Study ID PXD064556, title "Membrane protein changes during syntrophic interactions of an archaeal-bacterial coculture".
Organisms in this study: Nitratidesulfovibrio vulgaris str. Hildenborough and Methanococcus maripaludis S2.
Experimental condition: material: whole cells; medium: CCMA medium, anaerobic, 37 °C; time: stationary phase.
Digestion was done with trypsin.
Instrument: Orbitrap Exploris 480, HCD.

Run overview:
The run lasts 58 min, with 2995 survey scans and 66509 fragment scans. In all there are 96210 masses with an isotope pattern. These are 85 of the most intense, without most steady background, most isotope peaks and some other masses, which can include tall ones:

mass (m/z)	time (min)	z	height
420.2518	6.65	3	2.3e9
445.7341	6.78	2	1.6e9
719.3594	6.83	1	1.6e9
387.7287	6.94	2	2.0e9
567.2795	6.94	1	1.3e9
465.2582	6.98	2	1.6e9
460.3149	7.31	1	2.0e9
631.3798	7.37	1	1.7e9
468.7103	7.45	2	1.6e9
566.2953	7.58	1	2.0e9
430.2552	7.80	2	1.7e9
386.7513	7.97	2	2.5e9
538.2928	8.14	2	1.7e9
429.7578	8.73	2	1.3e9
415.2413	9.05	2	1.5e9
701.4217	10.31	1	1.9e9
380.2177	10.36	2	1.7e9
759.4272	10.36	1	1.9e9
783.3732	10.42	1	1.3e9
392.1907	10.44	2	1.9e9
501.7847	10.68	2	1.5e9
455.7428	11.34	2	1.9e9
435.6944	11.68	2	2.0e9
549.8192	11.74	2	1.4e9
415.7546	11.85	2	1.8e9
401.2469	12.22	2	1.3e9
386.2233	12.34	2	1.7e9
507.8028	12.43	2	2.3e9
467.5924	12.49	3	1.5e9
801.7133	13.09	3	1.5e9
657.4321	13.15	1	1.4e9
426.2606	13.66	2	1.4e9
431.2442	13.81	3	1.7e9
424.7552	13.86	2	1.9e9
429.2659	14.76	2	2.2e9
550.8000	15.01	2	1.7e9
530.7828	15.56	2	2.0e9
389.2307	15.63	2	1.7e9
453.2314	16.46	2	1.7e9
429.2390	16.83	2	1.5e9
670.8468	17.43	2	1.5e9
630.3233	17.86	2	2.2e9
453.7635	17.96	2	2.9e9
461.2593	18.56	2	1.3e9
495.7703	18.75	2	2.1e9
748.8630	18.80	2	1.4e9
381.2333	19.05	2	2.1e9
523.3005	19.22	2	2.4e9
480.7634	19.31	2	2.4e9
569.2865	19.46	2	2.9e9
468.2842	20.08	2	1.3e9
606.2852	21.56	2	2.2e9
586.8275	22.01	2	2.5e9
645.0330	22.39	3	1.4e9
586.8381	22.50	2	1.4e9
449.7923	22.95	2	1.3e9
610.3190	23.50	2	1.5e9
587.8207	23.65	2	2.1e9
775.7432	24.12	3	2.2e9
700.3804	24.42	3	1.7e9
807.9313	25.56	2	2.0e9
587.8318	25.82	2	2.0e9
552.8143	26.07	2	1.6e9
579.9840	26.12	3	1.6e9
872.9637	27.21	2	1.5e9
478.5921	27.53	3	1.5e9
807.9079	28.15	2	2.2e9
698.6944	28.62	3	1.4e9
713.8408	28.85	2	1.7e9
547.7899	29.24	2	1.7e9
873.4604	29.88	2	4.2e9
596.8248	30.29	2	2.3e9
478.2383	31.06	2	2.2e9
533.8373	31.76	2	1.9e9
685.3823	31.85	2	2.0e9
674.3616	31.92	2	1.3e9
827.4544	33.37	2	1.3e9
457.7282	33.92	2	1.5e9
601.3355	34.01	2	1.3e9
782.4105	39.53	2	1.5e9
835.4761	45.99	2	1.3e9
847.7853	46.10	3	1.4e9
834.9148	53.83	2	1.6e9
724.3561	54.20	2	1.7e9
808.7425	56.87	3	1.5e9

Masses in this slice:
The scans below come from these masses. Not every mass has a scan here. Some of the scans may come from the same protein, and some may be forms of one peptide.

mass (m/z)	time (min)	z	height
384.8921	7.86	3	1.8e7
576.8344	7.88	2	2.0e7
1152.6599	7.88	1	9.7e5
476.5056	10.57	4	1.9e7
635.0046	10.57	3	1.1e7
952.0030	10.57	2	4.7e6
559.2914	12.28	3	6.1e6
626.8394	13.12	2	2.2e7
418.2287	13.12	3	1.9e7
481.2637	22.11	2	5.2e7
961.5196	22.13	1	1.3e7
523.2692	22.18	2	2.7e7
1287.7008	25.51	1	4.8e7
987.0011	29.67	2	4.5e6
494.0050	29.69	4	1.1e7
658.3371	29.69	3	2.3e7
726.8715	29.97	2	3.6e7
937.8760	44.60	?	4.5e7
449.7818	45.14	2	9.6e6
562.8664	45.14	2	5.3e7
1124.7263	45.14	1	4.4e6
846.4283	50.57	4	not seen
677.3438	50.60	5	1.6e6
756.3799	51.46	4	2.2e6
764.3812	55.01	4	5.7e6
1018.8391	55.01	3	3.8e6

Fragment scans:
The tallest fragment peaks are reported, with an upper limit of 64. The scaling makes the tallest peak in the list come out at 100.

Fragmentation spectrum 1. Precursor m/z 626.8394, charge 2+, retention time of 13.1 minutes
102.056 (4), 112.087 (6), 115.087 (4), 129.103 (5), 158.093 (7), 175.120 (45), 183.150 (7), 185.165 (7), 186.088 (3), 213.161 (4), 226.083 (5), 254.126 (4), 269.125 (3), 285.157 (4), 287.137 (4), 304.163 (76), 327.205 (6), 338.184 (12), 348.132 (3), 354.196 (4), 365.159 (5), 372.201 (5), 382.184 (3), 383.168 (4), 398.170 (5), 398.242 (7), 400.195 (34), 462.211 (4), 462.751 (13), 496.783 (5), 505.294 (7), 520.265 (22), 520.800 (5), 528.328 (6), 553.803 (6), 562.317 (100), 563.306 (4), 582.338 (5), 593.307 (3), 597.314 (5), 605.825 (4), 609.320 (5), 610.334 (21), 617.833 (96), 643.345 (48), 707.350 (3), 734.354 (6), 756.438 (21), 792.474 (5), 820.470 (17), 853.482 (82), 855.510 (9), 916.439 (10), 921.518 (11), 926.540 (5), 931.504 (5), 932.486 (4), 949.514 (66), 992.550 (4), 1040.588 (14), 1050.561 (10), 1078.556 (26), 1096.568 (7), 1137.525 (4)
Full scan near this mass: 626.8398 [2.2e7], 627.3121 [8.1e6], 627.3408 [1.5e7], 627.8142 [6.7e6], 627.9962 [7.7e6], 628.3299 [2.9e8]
Match: ENRPIPIEER [99%]
From: Peptidase, M16 family (DVU_0941, Q72DI8, Nitratidesulfovibrio vulgaris)
Assigned peaks:
102.056,a1
112.087,imm. R-NH3
158.093,y1-NH3
175.120,y1
226.083,b2-H2O
287.137,y2-NH3
304.163,y2
354.196,b6++
372.201,a3
382.184,b3-H2O
383.168,b3-NH3
400.195,b3
496.783,y8-NH3++
505.294,y8++
553.803,y9-NH3++
562.317,y9++
582.338,a5
593.307,b5-NH3
610.334,b5
617.833,parent-H2O++
643.345,y5
792.474,a7
820.470,b7
853.482,y7
921.518,a8
931.504,b8-H2O
932.486,b8-NH3
949.514,b8
992.550,y8-NH3
1050.561,a9
1078.556,b9

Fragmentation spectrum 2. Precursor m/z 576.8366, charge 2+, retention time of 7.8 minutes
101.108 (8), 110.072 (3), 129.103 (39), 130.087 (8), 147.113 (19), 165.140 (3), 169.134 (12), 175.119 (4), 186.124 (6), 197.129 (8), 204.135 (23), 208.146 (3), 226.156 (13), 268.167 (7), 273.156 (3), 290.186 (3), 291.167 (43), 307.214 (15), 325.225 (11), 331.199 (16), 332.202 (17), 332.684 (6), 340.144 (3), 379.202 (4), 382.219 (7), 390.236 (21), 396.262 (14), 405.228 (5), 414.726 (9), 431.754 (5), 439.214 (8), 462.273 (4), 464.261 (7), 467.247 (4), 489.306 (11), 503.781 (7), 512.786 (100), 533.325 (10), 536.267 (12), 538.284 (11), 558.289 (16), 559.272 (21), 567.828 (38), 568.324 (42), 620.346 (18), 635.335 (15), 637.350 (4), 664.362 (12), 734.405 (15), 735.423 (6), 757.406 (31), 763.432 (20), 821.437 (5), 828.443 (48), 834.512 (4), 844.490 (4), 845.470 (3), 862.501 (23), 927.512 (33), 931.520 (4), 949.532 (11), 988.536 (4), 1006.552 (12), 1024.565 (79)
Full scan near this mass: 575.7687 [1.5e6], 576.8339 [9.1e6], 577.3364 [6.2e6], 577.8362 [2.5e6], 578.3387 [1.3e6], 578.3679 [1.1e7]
Match: KPVAHMVVSGK [99%]
From: Peptidase, M16 family (DVU_0941, Q72DI8, Nitratidesulfovibrio vulgaris)
Assigned peaks:
101.108,a1
110.072,imm. H
129.103,y1-H2O
130.087,y1-NH3
147.113,y1
169.134,internal PV-CO
186.124,y2-H2O
197.129,internal PV
204.135,y2
208.146,b2-H2O
226.156,b2
268.167,internal PVA
273.156,y3-H2O
291.167,y3
307.214,b3-H2O
325.225,b3
332.684,b6++
340.144,internal AHM
379.202,y7++
382.219,b7++
390.236,y4
396.262,b4
405.228,internal PVAH
414.726,y8++
431.754,b8++
439.214,internal VAHM
464.261,y9++
467.247,internal HMVV
489.306,y5
503.781,b10++
512.786,y10++
533.325,b5
536.267,internal PVAHM
567.828,parent-H2O++
568.324,parent-NH3++
620.346,y6
635.335,internal PVAHMV
664.362,b6
757.406,y7
763.432,b7
828.443,y8
844.490,b8-H2O
845.470,b8-NH3
862.501,b8
927.512,y9
931.520,b9-H2O
949.532,b9
988.536,b10-H2O
1006.552,b10
1024.565,y10

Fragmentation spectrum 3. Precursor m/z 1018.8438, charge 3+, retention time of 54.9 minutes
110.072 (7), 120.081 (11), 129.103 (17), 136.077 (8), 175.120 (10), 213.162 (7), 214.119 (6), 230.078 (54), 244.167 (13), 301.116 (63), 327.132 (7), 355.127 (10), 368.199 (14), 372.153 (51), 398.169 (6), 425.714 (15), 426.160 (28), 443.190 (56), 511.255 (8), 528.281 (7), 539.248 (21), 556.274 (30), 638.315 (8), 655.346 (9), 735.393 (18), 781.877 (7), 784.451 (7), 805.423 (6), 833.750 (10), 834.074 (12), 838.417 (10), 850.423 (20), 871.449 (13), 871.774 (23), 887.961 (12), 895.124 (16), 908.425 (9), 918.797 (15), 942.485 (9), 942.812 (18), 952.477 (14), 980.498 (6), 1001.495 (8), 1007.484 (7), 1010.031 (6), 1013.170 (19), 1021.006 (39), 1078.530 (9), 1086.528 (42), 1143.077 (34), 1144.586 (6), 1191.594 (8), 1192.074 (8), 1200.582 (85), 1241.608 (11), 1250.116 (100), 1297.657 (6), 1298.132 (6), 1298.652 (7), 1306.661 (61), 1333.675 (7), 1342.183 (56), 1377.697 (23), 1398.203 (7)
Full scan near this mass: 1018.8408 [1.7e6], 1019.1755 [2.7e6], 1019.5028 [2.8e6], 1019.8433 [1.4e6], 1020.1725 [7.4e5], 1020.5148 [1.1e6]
Match: DNAAALVDIMHEVLHEALFDDAERFGR [90%]
From: Peptidase, M16 family (DVU_0941, Q72DI8, Nitratidesulfovibrio vulgaris)
Assigned peaks:
110.072,imm. H
120.081,imm. F
175.120,y1
213.162,internal LV
214.119,internal AAA
230.078,b2
301.116,b3
355.127,b4-NH3
368.199,y6++
372.153,b4
425.714,y7++
426.160,b5-NH3
443.190,b5
528.281,a6
539.248,b6-NH3
556.274,b6
638.315,b7-NH3
655.346,b7
735.393,y6
781.877,y13++
838.417,y14++
850.423,y7
887.961,y15++
918.797,y24+++
942.485,y25+++
942.812,y25+++ isotope
952.477,y16++
980.498,y26+++
1013.170,parent-NH3+++
1021.006,y17++
1086.528,y18++
1143.077,y19++
1191.594,y20-H2O++
1192.074,y20-NH3++
1200.582,y20++
1241.608,y21-NH3++
1250.116,y21++
1297.657,y22-H2O++
1298.132,y22-NH3++
1306.661,y22++
1333.675,y23-NH3++
1342.183,y23++
1377.697,y24++

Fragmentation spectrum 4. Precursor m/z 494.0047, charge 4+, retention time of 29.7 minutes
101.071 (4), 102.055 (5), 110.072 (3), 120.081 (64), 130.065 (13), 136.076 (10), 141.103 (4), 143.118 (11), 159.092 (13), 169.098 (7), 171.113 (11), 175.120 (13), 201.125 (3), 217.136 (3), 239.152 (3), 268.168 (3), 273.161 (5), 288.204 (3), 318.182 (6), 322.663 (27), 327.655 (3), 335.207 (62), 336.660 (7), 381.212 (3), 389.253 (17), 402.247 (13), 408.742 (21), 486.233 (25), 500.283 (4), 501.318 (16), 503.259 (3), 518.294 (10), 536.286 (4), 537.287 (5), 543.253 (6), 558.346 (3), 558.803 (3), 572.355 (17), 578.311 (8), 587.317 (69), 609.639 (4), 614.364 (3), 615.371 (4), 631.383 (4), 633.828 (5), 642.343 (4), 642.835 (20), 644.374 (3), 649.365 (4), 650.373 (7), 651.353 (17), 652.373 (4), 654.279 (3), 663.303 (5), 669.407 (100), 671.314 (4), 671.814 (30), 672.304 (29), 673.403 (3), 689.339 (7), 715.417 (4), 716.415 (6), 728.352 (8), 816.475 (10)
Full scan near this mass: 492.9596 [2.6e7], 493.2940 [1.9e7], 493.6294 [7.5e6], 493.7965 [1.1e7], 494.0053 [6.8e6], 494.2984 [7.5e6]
Match: VRDDWQGVRDDLETLR [99%]
From: Peptidase, M16 family (DVU_0941, Q72DI8, Nitratidesulfovibrio vulgaris)
Assigned peaks:
101.071,imm. Q
102.055,imm. E
159.092,imm. W
175.120,y1
239.152,b2-NH3
288.204,y2
327.655,b5-H2O++
336.660,b5++
389.253,y3
486.233,b4
500.283,y4-H2O
518.294,y4
558.803,y9++
578.311,y10-H2O++
587.317,y10++
631.383,y5
642.343,y11-H2O++
642.835,y11-NH3++
651.353,y11++
663.303,b11-NH3++
671.814,b11++
728.352,b12++
Probable co-eluting peptide: GLFPAVGAVR (2+), giving b2 171.113, b3 318.182, y4 402.247, y5 501.318, y6 572.355, y7 669.407, y8 816.475

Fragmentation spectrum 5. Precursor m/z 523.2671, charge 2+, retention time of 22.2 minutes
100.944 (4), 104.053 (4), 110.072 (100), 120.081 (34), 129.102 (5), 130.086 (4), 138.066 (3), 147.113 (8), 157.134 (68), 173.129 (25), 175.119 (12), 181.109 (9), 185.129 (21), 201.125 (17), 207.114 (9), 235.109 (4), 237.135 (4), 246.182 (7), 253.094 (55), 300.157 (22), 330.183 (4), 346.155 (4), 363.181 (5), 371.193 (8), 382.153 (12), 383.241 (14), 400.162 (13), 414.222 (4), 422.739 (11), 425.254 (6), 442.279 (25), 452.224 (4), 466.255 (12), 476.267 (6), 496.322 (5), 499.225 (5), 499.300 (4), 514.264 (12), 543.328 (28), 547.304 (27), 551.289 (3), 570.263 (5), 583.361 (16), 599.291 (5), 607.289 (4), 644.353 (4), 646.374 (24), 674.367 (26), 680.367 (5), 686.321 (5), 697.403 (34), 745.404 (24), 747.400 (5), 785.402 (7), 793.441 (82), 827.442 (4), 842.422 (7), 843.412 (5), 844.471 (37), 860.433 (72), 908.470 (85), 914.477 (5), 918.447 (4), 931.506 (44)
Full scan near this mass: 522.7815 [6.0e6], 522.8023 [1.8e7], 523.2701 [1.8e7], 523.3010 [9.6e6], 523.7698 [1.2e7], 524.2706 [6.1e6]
Match: HDFVALGMR [99%]
From: Peptidase, M16 family (DVU_0941, Q72DI8, Nitratidesulfovibrio vulgaris)
Assigned peaks:
104.053,imm. M
110.072,imm. H
120.081,imm. F
157.134,internal AL-CO
175.119,y1
185.129,internal AL
253.094,b2
346.155,y3-NH3
363.181,y3
382.153,b3-H2O
400.162,b3
476.267,y4
514.264,parent-H2O++
547.304,y5
570.263,b5
646.374,y6
793.441,y7
908.470,y8
Probable co-eluting peptide: LSFNSLHVK (2+), giving y1 147.113, b2 201.125, y2 246.182, y3 383.241, y4 496.322, y5 583.361, y6 697.403, y7 844.471, y8 931.506

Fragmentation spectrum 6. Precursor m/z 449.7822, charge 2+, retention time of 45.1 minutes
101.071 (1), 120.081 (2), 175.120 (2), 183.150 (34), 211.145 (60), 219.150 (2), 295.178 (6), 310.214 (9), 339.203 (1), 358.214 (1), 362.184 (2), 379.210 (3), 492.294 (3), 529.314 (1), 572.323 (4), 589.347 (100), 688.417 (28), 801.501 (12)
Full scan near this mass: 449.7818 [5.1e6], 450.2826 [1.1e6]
Match: PLVPLFGR [99%]
From: Peptidase, M16 family (DVU_0941, Q72DI8, Nitratidesulfovibrio vulgaris)
Assigned peaks:
120.081,imm. F
175.120,y1
183.150,a2
211.145,b2
295.178,y5++
310.214,b3
358.214,internal PLF
362.184,y3-NH3
379.210,y3
492.294,y4
572.323,y5-NH3
589.347,y5
688.417,y6
801.501,y7

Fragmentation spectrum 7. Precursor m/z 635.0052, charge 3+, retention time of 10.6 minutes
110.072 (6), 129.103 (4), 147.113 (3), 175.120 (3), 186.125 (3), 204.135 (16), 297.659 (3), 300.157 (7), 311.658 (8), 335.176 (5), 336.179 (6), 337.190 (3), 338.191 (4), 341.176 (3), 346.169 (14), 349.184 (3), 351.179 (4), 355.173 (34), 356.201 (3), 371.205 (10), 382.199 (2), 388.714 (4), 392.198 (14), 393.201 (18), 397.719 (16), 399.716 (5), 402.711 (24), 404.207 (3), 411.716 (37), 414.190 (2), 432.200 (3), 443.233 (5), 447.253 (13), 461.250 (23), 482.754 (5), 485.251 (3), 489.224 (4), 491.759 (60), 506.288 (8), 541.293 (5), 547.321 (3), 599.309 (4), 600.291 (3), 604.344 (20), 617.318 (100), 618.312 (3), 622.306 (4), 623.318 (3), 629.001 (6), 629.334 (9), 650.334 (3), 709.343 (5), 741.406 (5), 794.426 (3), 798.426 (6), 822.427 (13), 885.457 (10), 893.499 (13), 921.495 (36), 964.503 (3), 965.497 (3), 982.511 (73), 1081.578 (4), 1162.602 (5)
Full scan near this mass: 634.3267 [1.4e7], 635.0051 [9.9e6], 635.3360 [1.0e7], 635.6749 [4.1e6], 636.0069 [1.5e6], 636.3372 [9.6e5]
Match: ARQEHSLVPSGHGVVSSR [99%]
From: Peptidase, M16 family (DVU_0941, Q72DI8, Nitratidesulfovibrio vulgaris)
Assigned peaks:
110.072,imm. H
175.120,y1
311.658,b5++
346.169,b6-H2O++
349.184,y3
351.179,internal GHGV
355.173,b6++
371.205,y7++
399.716,y8++
402.711,b7-H2O++
411.716,b7++
443.233,y9++
461.250,b8++
482.754,y10-H2O++
485.251,b4
491.759,y10++
541.293,y11++
547.321,y5
604.344,y6
622.306,b5
629.001,parent-H2O+++
629.334,parent-NH3+++
650.334,b12++
709.343,b6
741.406,y7
794.426,a7
798.426,y8
822.427,b7
885.457,y9
893.499,a8
921.495,b8
964.503,y10-H2O
982.511,y10
1081.578,y11
1162.602,b11

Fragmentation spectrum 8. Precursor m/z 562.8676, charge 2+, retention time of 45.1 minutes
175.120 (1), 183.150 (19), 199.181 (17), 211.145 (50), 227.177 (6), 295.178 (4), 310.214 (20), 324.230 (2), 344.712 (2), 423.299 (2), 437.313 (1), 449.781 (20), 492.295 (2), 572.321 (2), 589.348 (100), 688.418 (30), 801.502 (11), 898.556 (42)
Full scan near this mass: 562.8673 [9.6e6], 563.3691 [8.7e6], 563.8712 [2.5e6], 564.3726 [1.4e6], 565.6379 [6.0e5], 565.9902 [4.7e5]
Compared with scan 6, the neutral mass is about 226.17 Da heavier. The two peak together, so the shorter may have broken off the longer in the ion source. Shared peaks include that scan's y1, y4, y5, y5++, y6 and y7. Moved by the same mass: that scan's b2 to 437.313 (b4 here).
Match: LLPLVPLFGR [99%]
From: Peptidase, M16 family (DVU_0941, Q72DI8, Nitratidesulfovibrio vulgaris)
Assigned peaks:
175.120,y1
183.150,internal LP-CO
199.181,a2
211.145,internal LP
227.177,b2
295.178,y5++
310.214,internal PLV
324.230,b3
344.712,y6++
423.299,internal LPLV
437.313,b4
449.781,y8++
492.295,y4
572.321,y5-NH3
589.348,y5
688.418,y6
801.502,y7
898.556,y8

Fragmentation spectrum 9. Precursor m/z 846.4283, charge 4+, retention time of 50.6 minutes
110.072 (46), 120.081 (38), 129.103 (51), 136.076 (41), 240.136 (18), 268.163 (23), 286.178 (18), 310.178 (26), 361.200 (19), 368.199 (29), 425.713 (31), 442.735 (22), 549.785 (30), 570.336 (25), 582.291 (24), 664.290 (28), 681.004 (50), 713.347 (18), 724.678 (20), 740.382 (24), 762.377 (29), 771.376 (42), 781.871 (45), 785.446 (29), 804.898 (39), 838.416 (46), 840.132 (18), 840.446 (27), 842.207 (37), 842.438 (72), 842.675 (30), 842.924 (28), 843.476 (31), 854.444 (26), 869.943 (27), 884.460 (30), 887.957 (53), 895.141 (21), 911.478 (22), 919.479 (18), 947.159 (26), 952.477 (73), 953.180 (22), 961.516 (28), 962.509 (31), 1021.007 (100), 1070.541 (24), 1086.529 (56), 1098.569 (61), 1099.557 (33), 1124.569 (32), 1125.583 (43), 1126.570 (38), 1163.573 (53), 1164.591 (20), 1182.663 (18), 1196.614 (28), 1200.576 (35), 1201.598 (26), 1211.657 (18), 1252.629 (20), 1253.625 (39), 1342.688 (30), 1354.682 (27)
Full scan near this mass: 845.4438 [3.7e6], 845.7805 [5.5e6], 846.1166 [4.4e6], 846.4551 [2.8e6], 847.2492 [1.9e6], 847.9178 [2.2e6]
Relative to scan 3, this peptide measures about 328.17 Da heavier. Recurring here: scan 3's y7++, y13++, y14++, y15++, y16++, y17++, y18++ and y20++. Moved by the same mass: scan 3's b5 to 771.376 (b8 here), b6 to 884.460 (b9 here).
Match: ATRDNAAALVDIMHEVLHEALFDDAERFGR [90%]
From: Peptidase, M16 family (DVU_0941, Q72DI8, Nitratidesulfovibrio vulgaris)
Assigned peaks:
110.072,imm. H
120.081,imm. F
268.163,y4++
361.200,y3-H2O
368.199,y6++
425.713,y7++
442.735,b9++
549.785,b11++
681.004,y17+++
713.347,y12++
724.678,y18+++
740.382,b14++
762.377,y19+++
771.376,b8
781.871,y13++
804.898,b15++
838.416,y14++
854.444,b16++
884.460,b9
887.957,y15++
952.477,y16++
1021.007,y17++
1070.541,b20-H2O++
1086.529,y18++
1098.569,b11
1200.576,y20++
1211.657,b12
1342.688,b13
Probable co-eluting peptide: SKEVDLLGPLETGAYDYLFIYK (3+), giving y2 310.178, y4 570.336, b7 785.446, y8 1124.569, y10 1252.629

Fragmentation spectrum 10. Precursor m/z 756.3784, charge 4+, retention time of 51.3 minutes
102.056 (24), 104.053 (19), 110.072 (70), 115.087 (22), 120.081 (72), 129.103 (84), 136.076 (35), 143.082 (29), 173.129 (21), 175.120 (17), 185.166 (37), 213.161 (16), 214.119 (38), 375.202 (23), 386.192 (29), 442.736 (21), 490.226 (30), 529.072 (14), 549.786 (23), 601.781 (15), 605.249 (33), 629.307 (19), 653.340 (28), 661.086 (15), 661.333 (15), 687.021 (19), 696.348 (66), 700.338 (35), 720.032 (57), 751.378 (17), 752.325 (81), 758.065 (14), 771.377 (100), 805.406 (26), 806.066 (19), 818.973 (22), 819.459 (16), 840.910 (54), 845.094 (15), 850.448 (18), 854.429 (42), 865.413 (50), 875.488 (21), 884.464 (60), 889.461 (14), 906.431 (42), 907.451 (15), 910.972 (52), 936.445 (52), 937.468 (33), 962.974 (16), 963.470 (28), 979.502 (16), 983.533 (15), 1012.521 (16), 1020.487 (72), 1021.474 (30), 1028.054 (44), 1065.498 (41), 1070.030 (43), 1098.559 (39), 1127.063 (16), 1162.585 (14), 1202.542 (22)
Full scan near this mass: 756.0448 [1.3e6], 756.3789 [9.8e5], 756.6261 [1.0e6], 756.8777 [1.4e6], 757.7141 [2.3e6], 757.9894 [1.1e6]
Against scan 9, this peptide measures about 360.20 Da lighter. The peaks in common include scan 9's b8, b9, b9++, b11, b11++ and b16++. Shifted by that mass, divided by the ion's charge: scan 9's y13++ to 601.781 (y10++ here), y17++ to 840.910 (y14++ here), y18++ to 906.431 (y15++ here), y20++ to 1020.487 (y17++ here).
Match: ATRDNAAALVDIMHEVLHEALFDDAER [99%]
From: Peptidase, M16 family (DVU_0941, Q72DI8, Nitratidesulfovibrio vulgaris)
Assigned peaks:
102.056,imm. E
104.053,imm. M
110.072,imm. H
115.087,internal AA-CO
120.081,imm. F
143.082,internal AA
175.120,y1
185.166,internal LV-CO
213.161,internal LV
214.119,internal AAA
375.202,y3
386.192,b8++
442.736,b9++
490.226,y4
549.786,b11++
601.781,y10++
605.249,y5
629.307,b6
653.340,b18+++
696.348,b19+++
700.338,b7
720.032,b20+++
751.378,y19+++
752.325,y6
771.377,b8
840.910,y14++
845.094,b23+++
854.429,b16++
865.413,y7
884.464,b9
906.431,y15++
910.972,b17++
936.445,y8
962.974,y16++
963.470,y16++ isotope
979.502,b18++
983.533,b10
1020.487,y17++
1065.498,y9
1070.030,y18++
1098.559,b11
1127.063,b21-H2O++
1202.542,y10

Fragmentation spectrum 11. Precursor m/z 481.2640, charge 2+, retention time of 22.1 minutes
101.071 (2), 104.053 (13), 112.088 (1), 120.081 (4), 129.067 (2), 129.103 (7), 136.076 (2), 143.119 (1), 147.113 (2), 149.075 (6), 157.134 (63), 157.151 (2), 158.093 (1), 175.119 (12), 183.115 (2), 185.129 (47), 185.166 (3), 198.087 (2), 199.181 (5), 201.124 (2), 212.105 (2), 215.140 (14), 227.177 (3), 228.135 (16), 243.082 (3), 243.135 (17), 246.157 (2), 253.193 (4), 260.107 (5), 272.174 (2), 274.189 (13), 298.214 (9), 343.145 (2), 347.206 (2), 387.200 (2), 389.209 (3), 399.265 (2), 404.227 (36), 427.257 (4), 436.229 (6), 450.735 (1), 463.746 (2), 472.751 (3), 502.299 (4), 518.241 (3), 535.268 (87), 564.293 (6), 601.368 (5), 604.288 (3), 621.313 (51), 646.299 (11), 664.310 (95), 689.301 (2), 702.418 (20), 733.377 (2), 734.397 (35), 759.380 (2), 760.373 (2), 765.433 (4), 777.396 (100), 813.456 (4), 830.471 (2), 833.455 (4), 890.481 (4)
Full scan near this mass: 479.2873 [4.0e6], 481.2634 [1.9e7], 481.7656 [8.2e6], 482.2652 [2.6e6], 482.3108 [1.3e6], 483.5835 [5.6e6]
Match: ALLEMGTAR [99%]
From: Peptidase, M16 family (DVU_0941, Q72DI8, Nitratidesulfovibrio vulgaris)
Assigned peaks:
104.053,imm. M
112.088,imm. R-NH3
157.134,a2
158.093,y1-NH3
175.119,y1
185.129,b2
199.181,internal LL-CO
215.140,internal LE-CO
227.177,internal LL
243.135,internal LE
246.157,y2
298.214,b3
347.206,y3
387.200,y4-NH3
399.265,a4
404.227,y4
427.257,b4
472.751,parent-NH3++
518.241,y5-NH3
535.268,y5
646.299,y6-H2O
664.310,y6
759.380,y7-H2O
760.373,y7-NH3
777.396,y7
890.481,y8

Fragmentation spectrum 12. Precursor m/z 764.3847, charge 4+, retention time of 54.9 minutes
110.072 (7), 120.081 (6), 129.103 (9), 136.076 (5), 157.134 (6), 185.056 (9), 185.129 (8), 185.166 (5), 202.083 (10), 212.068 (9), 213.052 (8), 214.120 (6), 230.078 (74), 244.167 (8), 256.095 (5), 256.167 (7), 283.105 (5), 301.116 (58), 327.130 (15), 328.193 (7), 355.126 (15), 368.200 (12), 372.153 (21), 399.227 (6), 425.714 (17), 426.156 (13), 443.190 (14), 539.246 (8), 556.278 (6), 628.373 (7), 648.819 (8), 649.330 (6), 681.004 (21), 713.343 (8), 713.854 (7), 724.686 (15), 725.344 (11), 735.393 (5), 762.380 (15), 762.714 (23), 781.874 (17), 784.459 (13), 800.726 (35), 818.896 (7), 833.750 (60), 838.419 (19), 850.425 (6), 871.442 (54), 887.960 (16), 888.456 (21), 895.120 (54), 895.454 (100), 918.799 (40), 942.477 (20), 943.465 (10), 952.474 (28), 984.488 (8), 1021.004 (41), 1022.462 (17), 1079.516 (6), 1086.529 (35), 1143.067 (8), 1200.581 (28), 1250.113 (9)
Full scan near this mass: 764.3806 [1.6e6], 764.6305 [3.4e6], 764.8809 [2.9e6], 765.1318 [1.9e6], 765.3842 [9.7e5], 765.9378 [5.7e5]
The same neutral mass as scan 3, in a different charge state and at about the same time. Shared peaks include scan 3's y16++, y17++, y18++, y19++, y20++, y21++, y24+++ and y25+++.
Match: DNAAALVDIMHEVLHEALFDDAERFGR [90%]
From: Peptidase, M16 family (DVU_0941, Q72DI8, Nitratidesulfovibrio vulgaris)
Assigned peaks:
110.072,imm. H
120.081,imm. F
157.134,internal AL-CO
185.129,internal AL
202.083,a2
212.068,b2-H2O
213.052,b2-NH3
214.120,internal AAA
230.078,b2
256.167,internal AAL
283.105,b3-H2O
301.116,b3
355.126,b4-NH3
368.200,y6++
372.153,b4
399.227,internal ALVD
425.714,y7++
443.190,b5
539.246,b6-NH3
556.278,b6
648.819,y11++
681.004,y17+++
713.343,y12++
724.686,y18+++
735.393,y6
762.380,y19+++
762.714,y19+++ isotope
781.874,y13++
800.726,y20+++
833.750,y21+++
838.419,y14++
850.425,y7
871.442,y22+++
887.960,y15++
888.456,y15++ isotope
895.120,y23+++
895.454,y23+++ isotope
918.799,y24+++
942.477,y25+++
943.465,y16-H2O++
952.474,y16++
1021.004,y17++
1086.529,y18++
1143.067,y19++
1200.581,y20++
1250.113,y21++

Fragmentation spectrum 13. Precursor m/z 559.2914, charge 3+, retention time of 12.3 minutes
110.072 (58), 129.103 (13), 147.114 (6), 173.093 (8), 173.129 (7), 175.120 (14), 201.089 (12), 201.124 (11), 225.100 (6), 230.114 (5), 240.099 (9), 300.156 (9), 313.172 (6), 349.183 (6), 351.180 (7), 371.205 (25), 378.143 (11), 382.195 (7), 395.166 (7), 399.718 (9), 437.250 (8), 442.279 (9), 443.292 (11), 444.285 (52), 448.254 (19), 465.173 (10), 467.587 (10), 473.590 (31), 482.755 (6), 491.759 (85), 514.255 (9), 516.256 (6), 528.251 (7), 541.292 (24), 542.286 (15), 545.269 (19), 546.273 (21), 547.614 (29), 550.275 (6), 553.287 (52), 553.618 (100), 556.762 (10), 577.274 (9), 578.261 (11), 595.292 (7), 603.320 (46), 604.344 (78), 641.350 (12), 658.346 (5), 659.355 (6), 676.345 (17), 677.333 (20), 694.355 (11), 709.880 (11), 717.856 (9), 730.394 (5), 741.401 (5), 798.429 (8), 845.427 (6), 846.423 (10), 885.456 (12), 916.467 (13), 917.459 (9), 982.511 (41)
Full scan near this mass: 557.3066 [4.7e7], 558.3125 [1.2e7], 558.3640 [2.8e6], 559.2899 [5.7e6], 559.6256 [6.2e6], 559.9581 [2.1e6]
Against scan 7, the neutral mass is about 227.14 Da lighter. Shared peaks include scan 7's y7, y7++, y8, y8++, y9, y10, y10++ and y11++. Moved by the same mass: that scan's b5 to 395.166 (b3 here), b7 to 595.292 (b5 here), b8 to 694.355 (b6 here).
Match: QEHSLVPSGHGVVSSR [99%]
From: Peptidase, M16 family (DVU_0941, Q72DI8, Nitratidesulfovibrio vulgaris)
Assigned peaks:
110.072,imm. H
173.129,internal SL-CO
175.120,y1
201.124,internal SL
225.100,internal HS
230.114,a2
240.099,b2-H2O
349.183,y3
351.180,internal GHGV
371.205,y7++
378.143,b3-NH3
395.166,b3
399.718,y8++
437.250,internal HSLV
448.254,y4
465.173,b4-NH3
473.590,y14+++
482.755,y10-H2O++
491.759,y10++
528.251,b10-NH3++
541.292,y11++
553.287,parent-H2O+++
553.618,parent-NH3+++
556.762,b11-NH3++
577.274,b5-H2O
578.261,b5-NH3
595.292,b5
604.344,y6
641.350,y13++
676.345,b6-H2O
677.333,b6-NH3
694.355,b6
709.880,y14++
741.401,y7
798.429,y8
885.456,y9
917.459,b9-H2O
982.511,y10

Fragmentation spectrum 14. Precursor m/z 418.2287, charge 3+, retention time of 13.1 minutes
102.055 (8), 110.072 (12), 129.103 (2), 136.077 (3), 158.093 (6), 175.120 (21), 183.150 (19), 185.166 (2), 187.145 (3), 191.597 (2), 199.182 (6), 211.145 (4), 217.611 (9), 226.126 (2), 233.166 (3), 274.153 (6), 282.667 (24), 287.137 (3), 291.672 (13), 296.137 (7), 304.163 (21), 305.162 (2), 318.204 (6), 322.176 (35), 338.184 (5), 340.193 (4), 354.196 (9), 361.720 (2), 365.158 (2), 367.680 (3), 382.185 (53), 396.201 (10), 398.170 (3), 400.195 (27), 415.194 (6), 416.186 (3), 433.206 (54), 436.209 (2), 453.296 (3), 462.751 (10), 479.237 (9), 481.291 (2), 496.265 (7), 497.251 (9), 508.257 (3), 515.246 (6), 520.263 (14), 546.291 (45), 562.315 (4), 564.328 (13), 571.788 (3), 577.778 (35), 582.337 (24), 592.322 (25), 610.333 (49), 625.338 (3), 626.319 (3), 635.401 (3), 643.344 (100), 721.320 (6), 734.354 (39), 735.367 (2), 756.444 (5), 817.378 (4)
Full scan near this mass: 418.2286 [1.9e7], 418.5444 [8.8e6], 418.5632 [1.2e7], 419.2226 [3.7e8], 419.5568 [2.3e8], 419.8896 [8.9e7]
The same neutral mass as scan 1, in a different charge state and at about the same time. The peaks in common include scan 1's b3, b5, b6++, y1, y2, y5 and y9++.
Match: ENRPIPIEER [99%]
From: Peptidase, M16 family (DVU_0941, Q72DI8, Nitratidesulfovibrio vulgaris)
Assigned peaks:
102.055,a1
158.093,y1-NH3
175.120,y1
183.150,internal PI-CO
191.597,b3-H2O++
211.145,internal PI
287.137,y2-NH3
304.163,y2
322.176,y5++
354.196,b6++
382.185,b3-H2O
400.195,b3
415.194,y3-H2O
433.206,y3
479.237,b4-H2O
481.291,internal NRPI
497.251,b4
546.291,y4
562.315,y9++
582.337,a5
592.322,b5-H2O
610.333,b5
625.338,y5-H2O
626.319,y5-NH3
643.344,y5

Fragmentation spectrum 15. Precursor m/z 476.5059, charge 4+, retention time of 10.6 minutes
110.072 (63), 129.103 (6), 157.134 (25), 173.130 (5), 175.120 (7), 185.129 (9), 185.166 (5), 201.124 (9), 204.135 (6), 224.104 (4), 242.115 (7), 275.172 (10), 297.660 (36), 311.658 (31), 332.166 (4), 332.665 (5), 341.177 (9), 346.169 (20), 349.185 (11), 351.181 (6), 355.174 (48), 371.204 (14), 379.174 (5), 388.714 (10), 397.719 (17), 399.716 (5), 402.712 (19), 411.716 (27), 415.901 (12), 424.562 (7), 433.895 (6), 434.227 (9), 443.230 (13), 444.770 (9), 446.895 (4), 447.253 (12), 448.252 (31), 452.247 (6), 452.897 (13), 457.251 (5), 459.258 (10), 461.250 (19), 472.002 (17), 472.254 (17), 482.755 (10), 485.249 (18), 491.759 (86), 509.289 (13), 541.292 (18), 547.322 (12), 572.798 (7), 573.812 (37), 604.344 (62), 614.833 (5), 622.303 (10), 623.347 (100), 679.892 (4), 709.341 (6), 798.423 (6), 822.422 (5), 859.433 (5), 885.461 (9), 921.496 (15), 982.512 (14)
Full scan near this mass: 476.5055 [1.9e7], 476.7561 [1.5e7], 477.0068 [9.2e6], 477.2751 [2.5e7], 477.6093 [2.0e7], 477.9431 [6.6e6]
The same neutral mass as scan 7, at another charge and at about the same time. The peaks in common include that scan's y7++, y8, y8++, y9, y9++, y10, y10++ and y11++.
Match: ARQEHSLVPSGHGVVSSR [99%]
From: Peptidase, M16 family (DVU_0941, Q72DI8, Nitratidesulfovibrio vulgaris)
Assigned peaks:
110.072,imm. H
173.130,internal SL-CO
175.120,y1
201.124,internal SL
224.104,internal PSG-H2O
242.115,internal PSG
311.658,b5++
346.169,b6-H2O++
349.185,y3
351.181,internal GHGV
355.174,b6++
371.204,y7++
379.174,internal PSGH
399.716,y8++
402.712,b7-H2O++
411.716,b7++
433.895,b12+++
434.227,y9-H2O++
443.230,y9++
448.252,y4
452.247,b8-H2O++
452.897,b13+++
457.251,a4
461.250,b8++
472.002,parent-H2O++++
472.254,parent-NH3++++
482.755,y10-H2O++
485.249,b4
491.759,y10++
541.292,y11++
547.322,y5
572.798,b11-H2O++
604.344,y6
622.303,b5
709.341,b6
798.423,y8
822.422,b7
885.461,y9
921.496,b8
982.512,y10

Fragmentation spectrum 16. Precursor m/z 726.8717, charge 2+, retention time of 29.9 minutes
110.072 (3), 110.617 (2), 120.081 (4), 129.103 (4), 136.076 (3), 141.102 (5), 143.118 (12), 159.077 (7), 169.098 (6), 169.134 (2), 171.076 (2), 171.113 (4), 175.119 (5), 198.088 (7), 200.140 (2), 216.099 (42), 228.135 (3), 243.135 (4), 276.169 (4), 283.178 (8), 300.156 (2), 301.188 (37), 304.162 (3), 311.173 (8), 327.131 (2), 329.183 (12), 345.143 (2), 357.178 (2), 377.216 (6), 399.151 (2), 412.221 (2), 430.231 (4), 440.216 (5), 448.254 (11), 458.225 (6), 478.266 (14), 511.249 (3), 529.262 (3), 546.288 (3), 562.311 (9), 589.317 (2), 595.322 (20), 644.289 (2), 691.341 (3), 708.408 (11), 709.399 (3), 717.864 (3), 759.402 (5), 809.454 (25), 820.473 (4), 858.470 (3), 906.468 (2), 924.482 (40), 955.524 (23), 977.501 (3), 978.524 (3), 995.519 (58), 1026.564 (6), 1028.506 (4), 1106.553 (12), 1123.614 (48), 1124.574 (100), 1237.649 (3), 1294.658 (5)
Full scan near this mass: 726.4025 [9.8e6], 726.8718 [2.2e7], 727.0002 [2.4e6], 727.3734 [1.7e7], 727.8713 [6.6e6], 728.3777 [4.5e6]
Match: TGGIEADTLFATTR [99%]
From: Peptidase, M16 family (DVU_0941, Q72DI8, Nitratidesulfovibrio vulgaris)
Assigned peaks:
120.081,imm. F
143.118,internal GI-CO
159.077,b2
171.113,internal GI
175.119,y1
198.088,b3-H2O
216.099,b3
228.135,internal GGI
243.135,internal IE
276.169,y2
300.156,internal GIE
301.188,a4
311.173,b4-H2O
329.183,b4
357.178,internal GGIE
377.216,y3
430.231,a5
440.216,b5-H2O
448.254,y4
458.225,b5
511.249,b6-H2O
529.262,b6
595.322,y5
644.289,b7
708.408,y6
717.864,parent-H2O++
809.454,y7
906.468,y8-H2O
924.482,y8
977.501,y9-H2O
995.519,y9
1106.553,y10-H2O
1124.574,y10
1237.649,y11
1294.658,y12
Probable co-eluting peptide: AGSLPAPVNVLEER (2+), giving y2 304.162, y4 546.288, y6 759.402, y7 858.470, y8 955.524, y9 1026.564, y10 1123.614

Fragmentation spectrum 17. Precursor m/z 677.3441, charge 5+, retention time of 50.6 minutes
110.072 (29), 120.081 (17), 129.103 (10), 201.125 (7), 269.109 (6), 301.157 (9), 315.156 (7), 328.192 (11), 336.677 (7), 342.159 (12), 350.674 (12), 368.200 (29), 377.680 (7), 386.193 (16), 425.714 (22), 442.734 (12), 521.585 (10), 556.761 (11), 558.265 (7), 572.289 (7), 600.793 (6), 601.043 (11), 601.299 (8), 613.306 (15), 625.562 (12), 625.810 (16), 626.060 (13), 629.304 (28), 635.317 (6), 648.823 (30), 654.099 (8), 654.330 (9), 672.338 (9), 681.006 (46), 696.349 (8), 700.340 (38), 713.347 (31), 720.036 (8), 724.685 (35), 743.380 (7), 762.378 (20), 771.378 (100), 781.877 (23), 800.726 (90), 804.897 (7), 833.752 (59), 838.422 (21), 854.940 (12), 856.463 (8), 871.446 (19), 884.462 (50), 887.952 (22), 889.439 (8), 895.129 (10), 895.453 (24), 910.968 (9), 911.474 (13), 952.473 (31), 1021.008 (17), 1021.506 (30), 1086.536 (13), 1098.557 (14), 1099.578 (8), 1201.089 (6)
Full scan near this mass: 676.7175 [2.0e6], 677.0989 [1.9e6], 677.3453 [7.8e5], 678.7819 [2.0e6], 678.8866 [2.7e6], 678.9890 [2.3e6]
Same neutral mass as scan 9, in a different charge state and at about the same time. The peaks in common include that scan's y14++, y15++, y16++, y17++, y17+++, y18++, y18+++ and y19+++.
Match: ATRDNAAALVDIMHEVLHEALFDDAERFGR [99%]
From: Peptidase, M16 family (DVU_0941, Q72DI8, Nitratidesulfovibrio vulgaris)
Assigned peaks:
110.072,imm. H
120.081,imm. F
269.109,internal MH
315.156,b6++
342.159,b7-NH3++
350.674,b7++
368.200,y6++
377.680,b8-NH3++
386.193,b8++
425.714,y7++
442.734,b9++
521.585,y13+++
556.761,y9++
558.265,b5
613.306,y10++
629.304,b6
635.317,y16+++
648.823,y11++
681.006,y17+++
696.349,b19+++
700.340,b7
713.347,y12++
720.036,b20+++
724.685,y18+++
743.380,a8
762.378,y19+++
771.378,b8
781.877,y13++
800.726,y20+++
804.897,b15++
833.752,y21+++
838.422,y14++
856.463,a9
871.446,y22+++
884.462,b9
887.952,y15++
895.129,y23+++
910.968,b17++
911.474,b17++ isotope
952.473,y16++
1021.008,y17++
1021.506,y17++ isotope
1086.536,y18++
1098.557,b11

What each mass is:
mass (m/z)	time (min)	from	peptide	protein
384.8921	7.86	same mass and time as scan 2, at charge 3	KPVAHMVVSGK	Peptidase, M16 family (Q72DI8)
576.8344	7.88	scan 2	KPVAHMVVSGK	Peptidase, M16 family (Q72DI8)
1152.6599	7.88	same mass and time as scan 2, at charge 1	KPVAHMVVSGK	Peptidase, M16 family (Q72DI8)
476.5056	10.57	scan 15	ARQEHSLVPSGHGVVSSR	Peptidase, M16 family (Q72DI8)
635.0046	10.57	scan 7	ARQEHSLVPSGHGVVSSR	Peptidase, M16 family (Q72DI8)
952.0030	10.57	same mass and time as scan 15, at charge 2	ARQEHSLVPSGHGVVSSR	Peptidase, M16 family (Q72DI8)
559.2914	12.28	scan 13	QEHSLVPSGHGVVSSR	Peptidase, M16 family (Q72DI8)
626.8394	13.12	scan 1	ENRPIPIEER	Peptidase, M16 family (Q72DI8)
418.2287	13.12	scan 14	ENRPIPIEER	Peptidase, M16 family (Q72DI8)
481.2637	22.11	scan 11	ALLEMGTAR	Peptidase, M16 family (Q72DI8)
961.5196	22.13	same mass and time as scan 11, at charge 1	ALLEMGTAR	Peptidase, M16 family (Q72DI8)
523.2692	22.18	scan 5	HDFVALGMR	Peptidase, M16 family (Q72DI8)
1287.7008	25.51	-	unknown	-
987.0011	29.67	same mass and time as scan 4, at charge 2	VRDDWQGVRDDLETLR	Peptidase, M16 family (Q72DI8)
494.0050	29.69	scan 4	VRDDWQGVRDDLETLR	Peptidase, M16 family (Q72DI8)
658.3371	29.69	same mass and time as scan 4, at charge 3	VRDDWQGVRDDLETLR	Peptidase, M16 family (Q72DI8)
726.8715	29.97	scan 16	TGGIEADTLFATTR	Peptidase, M16 family (Q72DI8)
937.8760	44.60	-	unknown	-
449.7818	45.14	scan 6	PLVPLFGR	Peptidase, M16 family (Q72DI8)
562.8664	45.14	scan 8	LLPLVPLFGR	Peptidase, M16 family (Q72DI8)
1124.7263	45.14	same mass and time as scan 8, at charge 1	LLPLVPLFGR	Peptidase, M16 family (Q72DI8)
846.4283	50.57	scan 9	ATRDNAAALVDIMHEVLHEALFDDAERFGR	Peptidase, M16 family (Q72DI8)
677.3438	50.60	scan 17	ATRDNAAALVDIMHEVLHEALFDDAERFGR	Peptidase, M16 family (Q72DI8)
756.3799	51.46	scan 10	ATRDNAAALVDIMHEVLHEALFDDAER	Peptidase, M16 family (Q72DI8)
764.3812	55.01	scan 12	DNAAALVDIMHEVLHEALFDDAERFGR	Peptidase, M16 family (Q72DI8)
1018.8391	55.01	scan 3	DNAAALVDIMHEVLHEALFDDAERFGR	Peptidase, M16 family (Q72DI8)

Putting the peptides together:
- Scans 1, 2, 3, 4, 5, 6, 7, 8, 9, 10, 11, 12, 13, 14, 15, 16 and 17: 13 peptides of Peptidase, M16 family (DVU_0941, Q72DI8, Nitratidesulfovibrio vulgaris). These scans cover residues 521-530, 563-590, 595-608, 612-652, 659-676 and 707-722 of its 964 residues.